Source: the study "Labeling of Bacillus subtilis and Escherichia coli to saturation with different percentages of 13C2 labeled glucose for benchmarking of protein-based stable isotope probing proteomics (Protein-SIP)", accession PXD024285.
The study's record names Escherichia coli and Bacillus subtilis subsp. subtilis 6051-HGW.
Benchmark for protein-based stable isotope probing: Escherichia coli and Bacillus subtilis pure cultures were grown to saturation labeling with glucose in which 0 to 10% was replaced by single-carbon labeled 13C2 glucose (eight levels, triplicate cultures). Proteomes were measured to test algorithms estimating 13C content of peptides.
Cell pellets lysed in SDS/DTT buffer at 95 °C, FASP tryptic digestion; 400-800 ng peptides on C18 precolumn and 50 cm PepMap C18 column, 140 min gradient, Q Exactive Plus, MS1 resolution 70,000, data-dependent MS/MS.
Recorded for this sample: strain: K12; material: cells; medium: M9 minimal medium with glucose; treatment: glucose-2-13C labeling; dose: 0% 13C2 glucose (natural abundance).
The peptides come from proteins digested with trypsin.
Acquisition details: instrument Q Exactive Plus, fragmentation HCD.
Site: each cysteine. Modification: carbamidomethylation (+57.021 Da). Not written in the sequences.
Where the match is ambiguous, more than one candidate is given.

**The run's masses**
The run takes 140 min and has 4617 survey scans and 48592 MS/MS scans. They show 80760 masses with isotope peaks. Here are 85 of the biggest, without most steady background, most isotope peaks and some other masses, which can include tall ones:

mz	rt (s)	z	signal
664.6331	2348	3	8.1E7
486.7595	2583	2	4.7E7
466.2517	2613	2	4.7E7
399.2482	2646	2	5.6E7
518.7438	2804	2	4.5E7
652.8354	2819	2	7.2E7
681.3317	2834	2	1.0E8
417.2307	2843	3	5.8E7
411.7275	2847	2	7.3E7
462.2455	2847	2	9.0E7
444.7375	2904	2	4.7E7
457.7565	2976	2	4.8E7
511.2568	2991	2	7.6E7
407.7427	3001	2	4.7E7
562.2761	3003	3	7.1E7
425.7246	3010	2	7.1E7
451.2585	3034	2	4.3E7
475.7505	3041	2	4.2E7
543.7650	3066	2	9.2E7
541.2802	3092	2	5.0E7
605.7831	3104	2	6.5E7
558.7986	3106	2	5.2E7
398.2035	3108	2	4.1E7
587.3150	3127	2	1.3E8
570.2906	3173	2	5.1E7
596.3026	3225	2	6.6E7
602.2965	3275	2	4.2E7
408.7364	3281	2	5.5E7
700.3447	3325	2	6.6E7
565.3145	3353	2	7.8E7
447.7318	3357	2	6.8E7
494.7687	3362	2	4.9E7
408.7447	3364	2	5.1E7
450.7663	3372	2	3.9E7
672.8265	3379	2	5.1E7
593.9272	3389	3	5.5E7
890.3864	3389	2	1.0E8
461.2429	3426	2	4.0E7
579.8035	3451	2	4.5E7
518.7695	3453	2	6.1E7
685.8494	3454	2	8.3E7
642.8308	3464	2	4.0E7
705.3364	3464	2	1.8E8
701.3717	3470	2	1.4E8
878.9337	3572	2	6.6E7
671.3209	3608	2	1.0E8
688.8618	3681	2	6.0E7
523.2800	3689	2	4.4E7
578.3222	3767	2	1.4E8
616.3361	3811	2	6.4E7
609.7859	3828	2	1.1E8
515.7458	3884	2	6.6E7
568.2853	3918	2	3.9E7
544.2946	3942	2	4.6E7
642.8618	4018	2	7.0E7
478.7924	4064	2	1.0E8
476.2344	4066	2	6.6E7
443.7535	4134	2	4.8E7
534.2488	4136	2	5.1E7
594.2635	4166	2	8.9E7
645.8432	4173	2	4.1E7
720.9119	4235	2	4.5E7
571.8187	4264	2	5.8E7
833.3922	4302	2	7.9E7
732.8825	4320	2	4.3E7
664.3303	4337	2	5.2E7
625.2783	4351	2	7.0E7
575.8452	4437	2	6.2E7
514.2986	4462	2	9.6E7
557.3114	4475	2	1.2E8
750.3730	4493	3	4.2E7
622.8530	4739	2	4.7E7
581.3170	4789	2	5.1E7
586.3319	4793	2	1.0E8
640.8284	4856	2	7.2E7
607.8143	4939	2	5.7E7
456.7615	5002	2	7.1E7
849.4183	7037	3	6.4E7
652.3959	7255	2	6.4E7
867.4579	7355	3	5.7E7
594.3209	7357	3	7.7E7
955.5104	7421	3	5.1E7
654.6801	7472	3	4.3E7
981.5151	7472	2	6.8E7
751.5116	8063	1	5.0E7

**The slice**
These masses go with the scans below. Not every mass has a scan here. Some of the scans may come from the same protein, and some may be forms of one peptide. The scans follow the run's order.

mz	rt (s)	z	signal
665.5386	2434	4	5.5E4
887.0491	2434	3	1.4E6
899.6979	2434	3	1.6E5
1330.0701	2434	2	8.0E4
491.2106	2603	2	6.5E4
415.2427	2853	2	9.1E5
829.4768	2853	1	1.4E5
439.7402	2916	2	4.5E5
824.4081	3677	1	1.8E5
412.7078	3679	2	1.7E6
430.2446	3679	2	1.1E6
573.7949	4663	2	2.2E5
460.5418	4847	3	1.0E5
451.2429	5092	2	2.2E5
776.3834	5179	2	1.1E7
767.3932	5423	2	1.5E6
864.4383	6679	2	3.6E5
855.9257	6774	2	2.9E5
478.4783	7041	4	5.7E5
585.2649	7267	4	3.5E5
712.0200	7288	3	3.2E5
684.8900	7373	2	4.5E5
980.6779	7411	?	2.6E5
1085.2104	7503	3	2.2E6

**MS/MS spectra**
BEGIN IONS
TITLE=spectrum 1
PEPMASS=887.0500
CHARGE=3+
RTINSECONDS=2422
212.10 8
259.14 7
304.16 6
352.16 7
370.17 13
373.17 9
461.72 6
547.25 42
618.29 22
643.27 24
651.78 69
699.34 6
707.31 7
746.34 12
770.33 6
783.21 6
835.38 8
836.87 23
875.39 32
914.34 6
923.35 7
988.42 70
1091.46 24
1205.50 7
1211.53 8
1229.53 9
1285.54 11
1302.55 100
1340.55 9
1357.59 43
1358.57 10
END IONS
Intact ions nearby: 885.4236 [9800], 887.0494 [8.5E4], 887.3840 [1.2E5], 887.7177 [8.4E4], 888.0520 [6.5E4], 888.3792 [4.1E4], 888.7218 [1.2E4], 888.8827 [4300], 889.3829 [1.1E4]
What each peak is: y2 +ER at 304.16, y5 +GGE at 547.25, y6 +A at 618.29, y7 +Q at 746.34, y8 +E at 875.39, y10 +SE at 1091.46, y11 +N at 1205.50, y12 +P at 1302.55, y12 2+ at 651.78, b3 +KDE at 373.17, b6 +PTQ at 699.34, b9 +SSD at 988.42, b12 +PGS at 1229.53, b13 +Q at 1357.59, y12-NH3 at 1285.54, y12-NH3 2+ at 643.27, b12-H2O at 1211.53, int PN at 212.10, int PGSQ at 370.17
Interpretation: KDEPTQSSDPGSQPNSEEQAGGEER 0.99
Source protein: ATP-dependent Clp protease ATP-binding subunit ClpA (clpA, P0ABI1)

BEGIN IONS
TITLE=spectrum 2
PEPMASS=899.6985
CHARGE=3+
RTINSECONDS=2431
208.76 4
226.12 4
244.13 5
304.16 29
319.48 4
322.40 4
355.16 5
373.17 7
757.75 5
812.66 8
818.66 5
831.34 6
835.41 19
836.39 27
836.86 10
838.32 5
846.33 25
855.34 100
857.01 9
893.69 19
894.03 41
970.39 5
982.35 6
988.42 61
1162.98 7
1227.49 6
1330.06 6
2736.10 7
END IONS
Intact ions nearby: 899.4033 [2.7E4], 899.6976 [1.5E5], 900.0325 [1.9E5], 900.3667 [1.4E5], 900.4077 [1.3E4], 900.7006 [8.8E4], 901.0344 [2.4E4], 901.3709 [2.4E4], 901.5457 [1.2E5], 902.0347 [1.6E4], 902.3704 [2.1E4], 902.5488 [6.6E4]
What each peak is: y2 +ER at 304.16, y16 2+ at 855.34, y22 2+ at 1162.98, y23 2+ +E at 1227.49, y23 3+ at 818.66, b2 +KD at 244.13, b3 +E at 373.17, b9 at 988.42, y16-H2O 2+ at 846.33, b2-H2O at 226.12, b3-H2O at 355.16, parent-H2O 3+ at 893.69, parent-NH3 3+ at 894.03
Interpretation: KDEPTQSSDPGSQPNSEEQAGGEER plus a calcium ion in place of two protons (+37.947 Da), site not determined 0.40
Source protein: ATP-dependent Clp protease ATP-binding subunit ClpA (clpA, P0ABI1), if the peptide is right

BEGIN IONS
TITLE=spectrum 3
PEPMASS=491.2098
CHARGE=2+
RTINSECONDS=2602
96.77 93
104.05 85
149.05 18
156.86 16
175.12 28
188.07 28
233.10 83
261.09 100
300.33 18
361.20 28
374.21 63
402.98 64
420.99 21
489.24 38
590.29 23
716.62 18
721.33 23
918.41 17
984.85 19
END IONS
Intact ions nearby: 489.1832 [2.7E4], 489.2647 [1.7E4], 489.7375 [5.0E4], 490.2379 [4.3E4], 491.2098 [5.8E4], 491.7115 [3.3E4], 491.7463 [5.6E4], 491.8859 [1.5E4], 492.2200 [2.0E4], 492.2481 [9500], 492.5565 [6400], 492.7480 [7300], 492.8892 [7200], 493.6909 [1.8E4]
What each peak is: y1 +R at 175.12, y3 +AQ at 374.21, y4 +N(+0.98) at 489.24, y5 +T at 590.29, y6 +M at 721.33, b2 +ME at 261.09, a2 at 233.10, imm(M) at 104.05
Interpretation: MEMTN(+0.98)AQR 0.99
Source protein: UPF0304 protein YfbU (yfbU, Q8XCV1)

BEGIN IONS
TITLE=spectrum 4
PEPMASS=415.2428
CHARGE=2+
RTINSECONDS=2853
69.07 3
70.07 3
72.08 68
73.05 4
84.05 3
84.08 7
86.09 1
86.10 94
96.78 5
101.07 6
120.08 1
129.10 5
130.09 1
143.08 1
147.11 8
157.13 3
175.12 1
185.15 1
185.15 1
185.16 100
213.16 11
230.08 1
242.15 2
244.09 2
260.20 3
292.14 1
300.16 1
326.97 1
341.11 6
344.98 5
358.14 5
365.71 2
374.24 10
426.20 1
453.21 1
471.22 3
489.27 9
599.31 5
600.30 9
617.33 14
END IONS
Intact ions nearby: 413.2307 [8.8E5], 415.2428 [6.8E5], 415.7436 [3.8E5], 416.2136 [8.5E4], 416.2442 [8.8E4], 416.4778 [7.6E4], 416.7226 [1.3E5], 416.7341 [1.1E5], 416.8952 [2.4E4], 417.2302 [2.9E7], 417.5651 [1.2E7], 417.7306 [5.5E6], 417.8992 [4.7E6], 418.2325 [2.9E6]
What each peak is: y1 +K at 147.11, y2 +L at 260.20, y3 +N at 374.24, y4 +D at 489.27, y5 +Q at 617.33, y6 2+ +I at 365.71, b2 +VI at 213.16, y1-H2O at 129.10, y1-NH3 at 130.09, y5-H2O at 599.31, y5-NH3 at 600.30, y5-H2O 2+ at 300.16, a2 at 185.16, int DN at 230.08, int IQ at 242.15, int QD at 244.09, int QDN at 358.14, int IQDN at 471.22, imm(V) at 72.08, imm(Q-NH3) at 84.05, imm(K-NH3) at 84.08, imm(L/I) at 86.10, imm(Q) at 101.07
Interpretation: VIQDNLK 0.99
Source protein: ATP-dependent Clp protease ATP-binding subunit ClpA (clpA, P0ABI1)

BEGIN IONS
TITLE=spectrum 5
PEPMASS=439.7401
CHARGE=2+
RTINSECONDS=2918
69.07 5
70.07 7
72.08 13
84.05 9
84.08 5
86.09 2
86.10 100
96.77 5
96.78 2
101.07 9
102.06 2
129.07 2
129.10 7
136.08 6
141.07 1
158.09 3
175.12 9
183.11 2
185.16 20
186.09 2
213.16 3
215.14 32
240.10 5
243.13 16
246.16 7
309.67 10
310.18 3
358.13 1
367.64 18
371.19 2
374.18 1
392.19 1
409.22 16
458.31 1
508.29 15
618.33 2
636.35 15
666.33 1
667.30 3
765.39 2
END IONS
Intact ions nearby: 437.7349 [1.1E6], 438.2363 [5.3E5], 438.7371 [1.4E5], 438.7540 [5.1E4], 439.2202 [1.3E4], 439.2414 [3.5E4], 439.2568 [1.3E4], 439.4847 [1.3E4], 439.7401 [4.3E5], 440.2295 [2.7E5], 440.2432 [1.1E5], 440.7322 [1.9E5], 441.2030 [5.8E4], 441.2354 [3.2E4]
What each peak is: y1 +R at 175.12, y2 +A at 246.16, y3 +Y at 409.22, y4 +V at 508.29, y5 +Q at 636.35, y6 +E at 765.39, b2 +IE at 243.13, b3 +Q at 371.19, y1-NH3 at 158.09, y3-NH3 at 392.19, a2 at 215.14, imm(V) at 72.08, imm(E-H2O) at 84.05, imm(L/I) at 86.10, imm(Q) at 101.07, imm(E) at 102.06, imm(Y) at 136.08
Interpretation: IEQVYAR 0.99
Source protein: Isoaspartyl dipeptidase (iadA, P39377)

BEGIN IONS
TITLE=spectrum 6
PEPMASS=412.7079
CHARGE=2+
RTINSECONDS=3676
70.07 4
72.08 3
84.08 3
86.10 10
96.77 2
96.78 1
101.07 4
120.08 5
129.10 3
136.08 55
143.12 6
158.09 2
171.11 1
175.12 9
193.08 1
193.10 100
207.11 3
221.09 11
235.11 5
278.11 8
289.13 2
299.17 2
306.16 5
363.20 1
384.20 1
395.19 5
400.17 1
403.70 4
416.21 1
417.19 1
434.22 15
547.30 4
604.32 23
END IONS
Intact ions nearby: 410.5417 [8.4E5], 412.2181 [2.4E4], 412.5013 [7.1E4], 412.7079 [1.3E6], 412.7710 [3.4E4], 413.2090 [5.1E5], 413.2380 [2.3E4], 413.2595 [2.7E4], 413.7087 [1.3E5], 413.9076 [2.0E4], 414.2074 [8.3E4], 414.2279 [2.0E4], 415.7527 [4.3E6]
What each peak is: y1 +R at 175.12, y2 +M at 306.16, y3 +Q at 434.22, y4 +L at 547.30, y5 +G at 604.32, y6 2+ +Y at 384.20, b2 +GY at 221.09, b3 +G at 278.11, y1-NH3 at 158.09, y2-NH3 at 289.13, y3-H2O at 416.21, y3-NH3 at 417.19, a2 at 193.10, parent-H2O 2+ at 403.70, int GL-CO at 143.12, int GL at 171.11, int GLQ at 299.17, imm(L/I) at 86.10, imm(Q) at 101.07, imm(Y) at 136.08
Interpretation: GYGLQMR 0.99
Source protein: UPF0304 protein YfbU (yfbU, Q8XCV1)

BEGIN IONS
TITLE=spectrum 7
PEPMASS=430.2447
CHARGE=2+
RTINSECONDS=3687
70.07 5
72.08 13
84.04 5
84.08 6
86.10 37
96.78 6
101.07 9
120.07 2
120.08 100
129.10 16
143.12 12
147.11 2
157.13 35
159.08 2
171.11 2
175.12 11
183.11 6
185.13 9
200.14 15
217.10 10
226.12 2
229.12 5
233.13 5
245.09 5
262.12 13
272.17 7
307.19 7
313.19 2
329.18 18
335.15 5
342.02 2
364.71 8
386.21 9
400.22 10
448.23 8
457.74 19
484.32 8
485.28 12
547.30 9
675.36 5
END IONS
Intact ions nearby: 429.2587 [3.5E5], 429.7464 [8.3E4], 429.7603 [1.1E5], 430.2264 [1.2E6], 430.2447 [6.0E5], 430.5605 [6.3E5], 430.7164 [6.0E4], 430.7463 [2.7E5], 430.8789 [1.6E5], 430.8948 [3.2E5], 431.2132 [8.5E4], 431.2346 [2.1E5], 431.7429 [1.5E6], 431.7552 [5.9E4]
What each peak is: y1 +R at 175.12, y2 +C at 335.15, y3 +L at 448.23, y4 +V at 547.30, y5 +Q at 675.36, b2 +AI at 185.13, b3 +Q at 313.19, y6-NH3 2+ at 386.21, a2 at 157.13, imm(V) at 72.08, imm(Q-NH3) at 84.04, imm(L/I) at 86.10, imm(Q) at 101.07
Interpretation: AIQVLCR 0.99
Source protein: ATP-dependent Clp protease ATP-binding subunit ClpA (clpA, P0ABI1)

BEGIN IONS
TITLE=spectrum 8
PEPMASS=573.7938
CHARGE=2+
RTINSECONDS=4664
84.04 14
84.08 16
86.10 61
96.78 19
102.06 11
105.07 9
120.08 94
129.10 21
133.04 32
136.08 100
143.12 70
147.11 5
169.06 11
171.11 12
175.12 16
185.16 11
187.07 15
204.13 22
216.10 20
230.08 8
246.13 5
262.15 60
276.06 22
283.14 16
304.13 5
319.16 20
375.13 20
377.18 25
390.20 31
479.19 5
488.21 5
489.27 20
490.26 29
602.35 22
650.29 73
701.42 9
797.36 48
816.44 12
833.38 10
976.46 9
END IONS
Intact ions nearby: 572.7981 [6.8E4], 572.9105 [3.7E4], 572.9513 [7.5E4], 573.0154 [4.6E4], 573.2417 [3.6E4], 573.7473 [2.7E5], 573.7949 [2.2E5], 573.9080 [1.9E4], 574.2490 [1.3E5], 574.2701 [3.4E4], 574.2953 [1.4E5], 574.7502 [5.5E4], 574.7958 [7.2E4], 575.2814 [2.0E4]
What each peak is: y1 +K at 147.11, y2 +G at 204.13, y3 +N(+0.98) at 319.16, y4 +A at 390.20, y5 +V at 489.27, y6 +L at 602.35, y7 +V at 701.42, y8 +D at 816.44, y9 +C at 976.46, b2 +GI at 171.11, y1-H2O at 129.10, a2 at 143.12, int CDV at 375.13, int ICDV at 488.21, imm(K-NH3) at 84.08, imm(L/I) at 86.10, imm(C(cam)) at 133.04
Interpretation: GICDVLVAN(+0.98)GK 0.99
Source protein: Isoaspartyl dipeptidase (iadA, P39377)

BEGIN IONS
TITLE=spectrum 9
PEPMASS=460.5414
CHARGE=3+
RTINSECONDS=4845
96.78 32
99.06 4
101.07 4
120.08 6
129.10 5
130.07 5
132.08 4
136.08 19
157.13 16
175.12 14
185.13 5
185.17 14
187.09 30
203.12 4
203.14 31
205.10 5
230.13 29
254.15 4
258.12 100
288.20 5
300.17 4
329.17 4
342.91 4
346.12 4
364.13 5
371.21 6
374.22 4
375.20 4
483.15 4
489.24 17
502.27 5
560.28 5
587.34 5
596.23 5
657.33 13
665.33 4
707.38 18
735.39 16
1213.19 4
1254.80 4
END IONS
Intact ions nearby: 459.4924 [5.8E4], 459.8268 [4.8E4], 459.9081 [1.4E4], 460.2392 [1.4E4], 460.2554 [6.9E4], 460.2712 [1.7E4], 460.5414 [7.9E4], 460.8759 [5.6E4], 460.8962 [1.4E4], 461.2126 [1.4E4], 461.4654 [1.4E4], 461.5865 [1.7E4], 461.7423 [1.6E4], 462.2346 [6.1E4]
What each peak is: y1 +R at 175.12, y3 +AE at 375.20, y4 +N at 489.24, y5 +A at 560.28, y6 +P at 657.33, y6 2+ at 329.17, b3 +MMT at 364.13, b3-H2O at 346.12
Interpretation: MMTMLDPANAER 0.90
Source protein: UPF0304 protein YfbU (yfbU, Q8XCV1)

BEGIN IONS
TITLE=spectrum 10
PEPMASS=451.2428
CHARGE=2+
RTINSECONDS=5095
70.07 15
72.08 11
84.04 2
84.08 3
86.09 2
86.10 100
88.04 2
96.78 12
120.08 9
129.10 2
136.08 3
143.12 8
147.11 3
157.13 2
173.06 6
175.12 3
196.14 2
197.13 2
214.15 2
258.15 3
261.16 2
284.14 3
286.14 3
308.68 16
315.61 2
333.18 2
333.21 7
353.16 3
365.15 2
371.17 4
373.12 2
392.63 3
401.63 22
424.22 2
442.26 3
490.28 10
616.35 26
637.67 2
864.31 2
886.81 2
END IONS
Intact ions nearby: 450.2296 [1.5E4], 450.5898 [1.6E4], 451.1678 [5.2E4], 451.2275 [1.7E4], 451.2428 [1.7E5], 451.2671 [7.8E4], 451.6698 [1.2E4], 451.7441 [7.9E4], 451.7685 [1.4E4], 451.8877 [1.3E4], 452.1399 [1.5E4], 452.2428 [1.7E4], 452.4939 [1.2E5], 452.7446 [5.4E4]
What each peak is: y1 +K at 147.11, y3 +SV at 333.21, y5 +PW at 616.35, y5 2+ at 308.68, b2 +DG at 173.06, b3 +L at 286.14, y1-H2O at 129.10, a1 at 88.04, a3 at 258.15, int PW at 284.14, int PWS-H2O at 353.16, int PWS at 371.17, imm(P) at 70.07, imm(V) at 72.08, imm(K-NH3) at 84.08, imm(L/I) at 86.10
Interpretation: DGLPWSVK 0.85
Source protein: NADH-quinone oxidoreductase subunit F (nuoF, P31979)

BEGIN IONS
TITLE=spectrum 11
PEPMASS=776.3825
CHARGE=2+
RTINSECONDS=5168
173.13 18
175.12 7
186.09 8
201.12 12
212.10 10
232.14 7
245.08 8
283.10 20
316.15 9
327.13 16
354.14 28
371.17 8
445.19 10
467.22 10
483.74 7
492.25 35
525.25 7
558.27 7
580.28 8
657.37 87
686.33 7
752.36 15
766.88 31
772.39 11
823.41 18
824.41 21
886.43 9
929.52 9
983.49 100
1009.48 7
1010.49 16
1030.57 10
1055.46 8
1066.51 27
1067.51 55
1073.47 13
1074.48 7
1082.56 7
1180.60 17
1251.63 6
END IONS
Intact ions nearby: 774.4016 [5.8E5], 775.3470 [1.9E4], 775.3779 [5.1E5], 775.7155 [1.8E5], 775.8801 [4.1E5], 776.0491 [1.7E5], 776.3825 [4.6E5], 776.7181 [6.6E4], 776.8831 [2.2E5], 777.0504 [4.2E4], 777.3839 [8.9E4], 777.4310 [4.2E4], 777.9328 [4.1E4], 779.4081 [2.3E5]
What each peak is: y1 +R at 175.12, y8 at 929.52, y9 +T at 1030.57
Interpretation: MENFTTNLNQLAR 0.90
Source protein: ATP-dependent Clp protease ATP-binding subunit ClpA (clpA, P0ABI1)
Likely also present: SLDELQDGSQVAVPNDPTNLGR [z=3] - b2 at 201.12, y2 at 232.14, b3 at 316.15, b4 at 445.19, b5 at 558.27, y6 at 657.37, y7 at 772.39, y8 at 886.43, y9 at 983.49, y10 at 1082.56

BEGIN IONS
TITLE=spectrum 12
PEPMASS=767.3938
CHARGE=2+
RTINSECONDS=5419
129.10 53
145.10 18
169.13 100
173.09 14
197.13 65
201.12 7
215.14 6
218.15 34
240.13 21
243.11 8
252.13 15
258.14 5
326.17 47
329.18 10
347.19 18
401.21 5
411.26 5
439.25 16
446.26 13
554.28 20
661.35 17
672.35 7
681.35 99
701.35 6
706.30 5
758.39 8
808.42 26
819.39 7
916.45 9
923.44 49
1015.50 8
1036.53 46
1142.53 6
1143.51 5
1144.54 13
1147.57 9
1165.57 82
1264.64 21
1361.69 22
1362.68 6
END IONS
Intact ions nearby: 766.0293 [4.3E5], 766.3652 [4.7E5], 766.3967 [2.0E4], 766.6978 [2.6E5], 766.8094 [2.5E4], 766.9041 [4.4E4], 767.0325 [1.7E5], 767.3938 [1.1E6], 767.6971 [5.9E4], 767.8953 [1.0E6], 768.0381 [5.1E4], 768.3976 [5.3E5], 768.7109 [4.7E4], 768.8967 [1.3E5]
What each peak is: y2 +KA at 218.15, y3 +E at 347.19, y4 +V at 446.26, y6 +SQ at 661.35, y7 +F at 808.42, y8 +D at 923.44, y9 +L at 1036.53, y10 +E at 1165.57, y11 +V at 1264.64, y12 +P at 1361.69, y12 2+ at 681.35, b2 +AT at 173.09, y2-NH3 at 201.12, y3-H2O at 329.18, y10-H2O at 1147.57, y12-H2O 2+ at 672.35, b3-H2O at 252.13, a2 at 145.10, parent-H2O 2+ at 758.39, int PV-CO at 169.13, int PV at 197.13, int EK-H2O at 240.13, int EK at 258.14, int PVE at 326.17, int PVEL at 439.25, int PVELD at 554.28, int PVELDF at 701.35
Interpretation: ATPVELDFSQVEKA 0.99
Source protein: Transcription termination/antitermination protein NusG (nusG, P0AFG1)

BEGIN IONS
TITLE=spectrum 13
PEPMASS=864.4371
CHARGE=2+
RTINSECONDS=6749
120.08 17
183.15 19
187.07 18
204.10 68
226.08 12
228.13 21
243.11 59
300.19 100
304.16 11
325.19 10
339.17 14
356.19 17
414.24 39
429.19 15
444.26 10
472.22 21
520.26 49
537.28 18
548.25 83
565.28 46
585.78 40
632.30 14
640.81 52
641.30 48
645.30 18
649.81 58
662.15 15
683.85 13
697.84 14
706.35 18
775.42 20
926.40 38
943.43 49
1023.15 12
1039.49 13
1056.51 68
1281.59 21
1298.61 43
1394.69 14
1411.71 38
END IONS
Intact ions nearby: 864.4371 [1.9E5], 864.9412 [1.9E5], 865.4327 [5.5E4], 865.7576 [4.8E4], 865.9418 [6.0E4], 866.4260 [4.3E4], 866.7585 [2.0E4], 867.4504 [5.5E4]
What each peak is: y2 +NA at 204.10, b3 +QYH at 429.19, b8 at 943.43, b8 2+ at 472.22, b9 +I at 1056.51, b10 2+ +N at 585.78, b11 +Q at 1298.61, b11 2+ at 649.81, b12 +I at 1411.71, b12 2+ at 706.35, y2-NH3 at 187.07, b8-NH3 at 926.40, b9-NH3 at 1039.49, b11-NH3 at 1281.59, b11-H2O 2+ at 640.81, b11-NH3 2+ at 641.30, b12-NH3 at 1394.69, b12-NH3 2+ at 697.84, int IN at 228.13, int NQ at 243.11, int INQ at 356.19
Interpretation: QYHLSANEINQIINA 0.99
Source protein: UPF0304 protein YfbU (yfbU, Q8XCV1)

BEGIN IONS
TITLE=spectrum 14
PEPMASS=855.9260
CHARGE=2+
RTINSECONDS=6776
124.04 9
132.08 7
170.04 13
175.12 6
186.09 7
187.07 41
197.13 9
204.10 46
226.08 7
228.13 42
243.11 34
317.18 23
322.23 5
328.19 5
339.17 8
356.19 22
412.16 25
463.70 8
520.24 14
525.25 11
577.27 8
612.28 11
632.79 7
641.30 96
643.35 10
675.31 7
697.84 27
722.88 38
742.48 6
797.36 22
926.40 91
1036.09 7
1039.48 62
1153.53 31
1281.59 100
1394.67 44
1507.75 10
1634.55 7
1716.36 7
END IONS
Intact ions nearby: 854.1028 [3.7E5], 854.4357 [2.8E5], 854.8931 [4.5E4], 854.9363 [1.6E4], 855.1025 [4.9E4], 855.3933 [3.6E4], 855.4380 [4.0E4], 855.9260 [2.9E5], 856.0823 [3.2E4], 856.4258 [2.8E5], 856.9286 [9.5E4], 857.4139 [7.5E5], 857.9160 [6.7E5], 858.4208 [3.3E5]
Relative to scan 13, the neutral mass is about 17.02 Da lighter. The peaks in common include scan 13's y2. Shifted by that mass, divided by the ion's charge: that scan's b3 to 412.16, b8 to 926.40, b8 2+ to 463.70, b9 to 1039.48, b10 2+ to 577.27.
What each peak is: y2 +NA at 204.10, y3 +I at 317.18, b3 +(-17.03)-QYH at 412.16, b4 +L at 525.25, b5 +S at 612.28, b7 +AN at 797.36, b8 +E at 926.40, b8 2+ at 463.70, b9 +I at 1039.48, b9 2+ at 520.24, b10 +N at 1153.53, b10 2+ at 577.27, b11 +Q at 1281.59, b11 2+ at 641.30, b12 +I at 1394.67, b12 2+ at 697.84, b13 +I at 1507.75, y2-H2O at 186.09, y2-NH3 at 187.07, b11-NH3 2+ at 632.79, int IN at 228.13, int NQ at 243.11, int INQ at 356.19
Interpretation: (-17.03)-QYHLSANEINQIINA 0.99
Source protein: UPF0304 protein YfbU (yfbU, Q8XCV1)

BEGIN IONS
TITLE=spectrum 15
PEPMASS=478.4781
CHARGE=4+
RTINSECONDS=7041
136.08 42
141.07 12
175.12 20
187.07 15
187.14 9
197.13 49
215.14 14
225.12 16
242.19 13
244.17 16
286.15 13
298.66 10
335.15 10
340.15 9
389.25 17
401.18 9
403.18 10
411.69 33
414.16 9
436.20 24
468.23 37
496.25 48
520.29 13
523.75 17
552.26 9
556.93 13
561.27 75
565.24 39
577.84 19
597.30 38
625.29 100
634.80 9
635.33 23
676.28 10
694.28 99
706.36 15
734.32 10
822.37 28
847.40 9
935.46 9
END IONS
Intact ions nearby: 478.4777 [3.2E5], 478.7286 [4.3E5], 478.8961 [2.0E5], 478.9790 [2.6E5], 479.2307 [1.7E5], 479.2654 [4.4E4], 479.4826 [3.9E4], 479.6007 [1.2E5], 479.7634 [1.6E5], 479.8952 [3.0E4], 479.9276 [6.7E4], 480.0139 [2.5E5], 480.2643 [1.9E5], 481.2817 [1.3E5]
What each peak is: y1 +R at 175.12, y2 +C at 335.15, y3 +T at 436.20, y4 +E at 565.24, y5 +E at 694.28, y6 +K at 822.37, y6 2+ at 411.69, y7 +L at 935.46, y7 2+ at 468.23, y9 2+ +GE at 561.27, y10 2+ +F at 634.80, y13 3+ +DRE at 556.93, b7 at 847.40, y5-H2O at 676.28, y6-NH3 2+ at 403.18, y8-H2O 2+ at 523.75, y9-H2O 2+ at 552.26, b2-H2O at 225.12, b3-H2O at 340.15, b4-H2O at 496.25, b5-H2O at 625.29, a2 at 215.14, int GE at 187.07, int LK at 242.19, int RE at 286.15, int DRE at 401.18
Interpretation: ELDREFGELKEETCR 0.99
Source protein: UPF0304 protein YfbU (yfbU, Q8XCV1)

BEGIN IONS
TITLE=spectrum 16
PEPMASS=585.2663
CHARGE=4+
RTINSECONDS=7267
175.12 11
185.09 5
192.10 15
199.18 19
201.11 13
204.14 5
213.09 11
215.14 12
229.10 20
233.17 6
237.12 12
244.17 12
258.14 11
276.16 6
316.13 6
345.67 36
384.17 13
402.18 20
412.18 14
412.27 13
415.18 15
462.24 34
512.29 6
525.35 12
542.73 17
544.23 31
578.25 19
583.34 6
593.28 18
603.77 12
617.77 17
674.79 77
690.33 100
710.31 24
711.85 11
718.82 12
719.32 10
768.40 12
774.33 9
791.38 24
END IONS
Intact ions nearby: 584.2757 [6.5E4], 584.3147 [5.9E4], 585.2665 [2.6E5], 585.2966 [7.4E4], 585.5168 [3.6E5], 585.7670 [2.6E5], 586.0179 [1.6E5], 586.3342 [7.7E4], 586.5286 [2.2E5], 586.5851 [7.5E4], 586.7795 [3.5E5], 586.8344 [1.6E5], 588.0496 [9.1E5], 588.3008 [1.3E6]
What each peak is: y2 +EK at 276.16, y3 +W at 462.24, y4 +M at 593.28, y5 +P at 690.33, y5 2+ at 345.67, y6 +T at 791.38, b3 +YTH at 402.18, b10 2+ at 544.23, b11 2+ +F at 617.77, b11 3+ at 412.18, b12 2+ +N at 674.79, b13 2+ +A at 710.31, b14 2+ +Q at 774.33, y2-H2O at 258.14, b3-H2O at 384.17, a2 at 237.12, int PM-CO at 201.11, int PM at 229.10, int WE at 316.13, int PMW at 415.18
Interpretation: YTHFDAGTHGFNAQTPMWEK 0.99
Source protein: UPF0304 protein YfbU (yfbU, Q8XCV1)

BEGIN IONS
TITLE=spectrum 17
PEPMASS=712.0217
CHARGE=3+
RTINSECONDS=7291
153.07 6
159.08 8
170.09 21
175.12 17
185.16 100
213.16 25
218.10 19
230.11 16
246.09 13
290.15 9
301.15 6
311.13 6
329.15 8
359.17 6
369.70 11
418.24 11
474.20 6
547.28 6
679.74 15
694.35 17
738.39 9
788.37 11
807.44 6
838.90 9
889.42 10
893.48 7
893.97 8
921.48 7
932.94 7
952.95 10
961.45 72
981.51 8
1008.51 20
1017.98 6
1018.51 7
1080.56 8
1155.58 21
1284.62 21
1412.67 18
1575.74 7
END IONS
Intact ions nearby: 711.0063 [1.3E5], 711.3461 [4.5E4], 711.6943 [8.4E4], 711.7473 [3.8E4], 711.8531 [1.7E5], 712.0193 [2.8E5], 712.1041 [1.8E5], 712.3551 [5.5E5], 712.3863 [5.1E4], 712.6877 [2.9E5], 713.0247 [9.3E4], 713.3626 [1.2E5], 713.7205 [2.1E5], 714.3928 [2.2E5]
What each peak is: y1 +R at 175.12, y2 +D at 290.15, y3 +K at 418.24, y4 +E at 547.28, y5 +F at 694.35, y6 +I at 807.44, y7 +N at 921.48, y8 +S at 1008.51, y9 +F at 1155.58, y10 +E at 1284.62, y11 +Q at 1412.67, y12 +Y at 1575.74, y12 2+ at 788.37, y13 2+ +T at 838.90, y14 2+ +T at 889.42, y15 2+ +S at 932.94, y16 2+ +G at 961.45, y17 2+ +I at 1017.98, b2 +VI at 213.16, a2 at 185.16
Interpretation: VIGSTTYQEFSNIFEKDR 0.99
Source protein: ATP-dependent Clp protease ATP-binding subunit ClpA (clpA, P0ABI1)

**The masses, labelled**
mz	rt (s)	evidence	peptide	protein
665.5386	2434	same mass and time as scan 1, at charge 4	KDEPTQSSDPGSQPNSEEQAGGEER	clpA
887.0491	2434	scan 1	KDEPTQSSDPGSQPNSEEQAGGEER	clpA
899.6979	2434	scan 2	KDEPTQSSDPGSQPNSEEQAGGEER and a calcium ion in place of two protons (+37.947 Da), position not fixed by the fragments (only a guess)	clpA, if the peptide is right
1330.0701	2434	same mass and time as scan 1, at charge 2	KDEPTQSSDPGSQPNSEEQAGGEER	clpA
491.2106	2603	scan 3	MEMTN(+0.98)AQR	yfbU
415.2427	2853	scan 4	VIQDNLK	clpA
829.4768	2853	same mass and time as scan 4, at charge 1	VIQDNLK	clpA
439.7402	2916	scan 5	IEQVYAR	iadA
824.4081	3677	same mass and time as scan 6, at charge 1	GYGLQMR	yfbU
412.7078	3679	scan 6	GYGLQMR	yfbU
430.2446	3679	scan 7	AIQVLCR	clpA
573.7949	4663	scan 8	GICDVLVAN(+0.98)GK	iadA
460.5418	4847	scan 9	MMTMLDPANAER	yfbU
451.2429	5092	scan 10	DGLPWSVK	nuoF
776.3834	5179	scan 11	MENFTTNLNQLAR	clpA
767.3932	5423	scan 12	ATPVELDFSQVEKA	nusG
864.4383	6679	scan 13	QYHLSANEINQIINA	yfbU
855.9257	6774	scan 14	(-17.03)-QYHLSANEINQIINA	yfbU
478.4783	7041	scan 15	ELDREFGELKEETCR	yfbU
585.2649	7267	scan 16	YTHFDAGTHGFNAQTPMWEK	yfbU
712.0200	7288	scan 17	VIGSTTYQEFSNIFEKDR	clpA
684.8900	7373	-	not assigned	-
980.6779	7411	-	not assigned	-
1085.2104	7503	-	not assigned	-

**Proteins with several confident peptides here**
- Scans 1, 4, 7, 11 and 17: 5 peptides of ATP-dependent Clp protease ATP-binding subunit ClpA (clpA, P0ABI1). These scans cover residues 144-181, 198-204, 318-335 and 707-713 of its 758 residues. Scan 2 may belong here too.
- Scans 3, 6, 9, 13, 14, 15 and 16: 6 peptides of UPF0304 protein YfbU (yfbU, Q8XCV1). These scans cover residues 1-8, 17-28, 39-60, 117-136 and 150-164 of its 164 residues.
- Scans 5 and 8: 2 peptides of Isoaspartyl dipeptidase (iadA, P39377). These scans cover residues 24-34 and 365-371 of its 390 residues.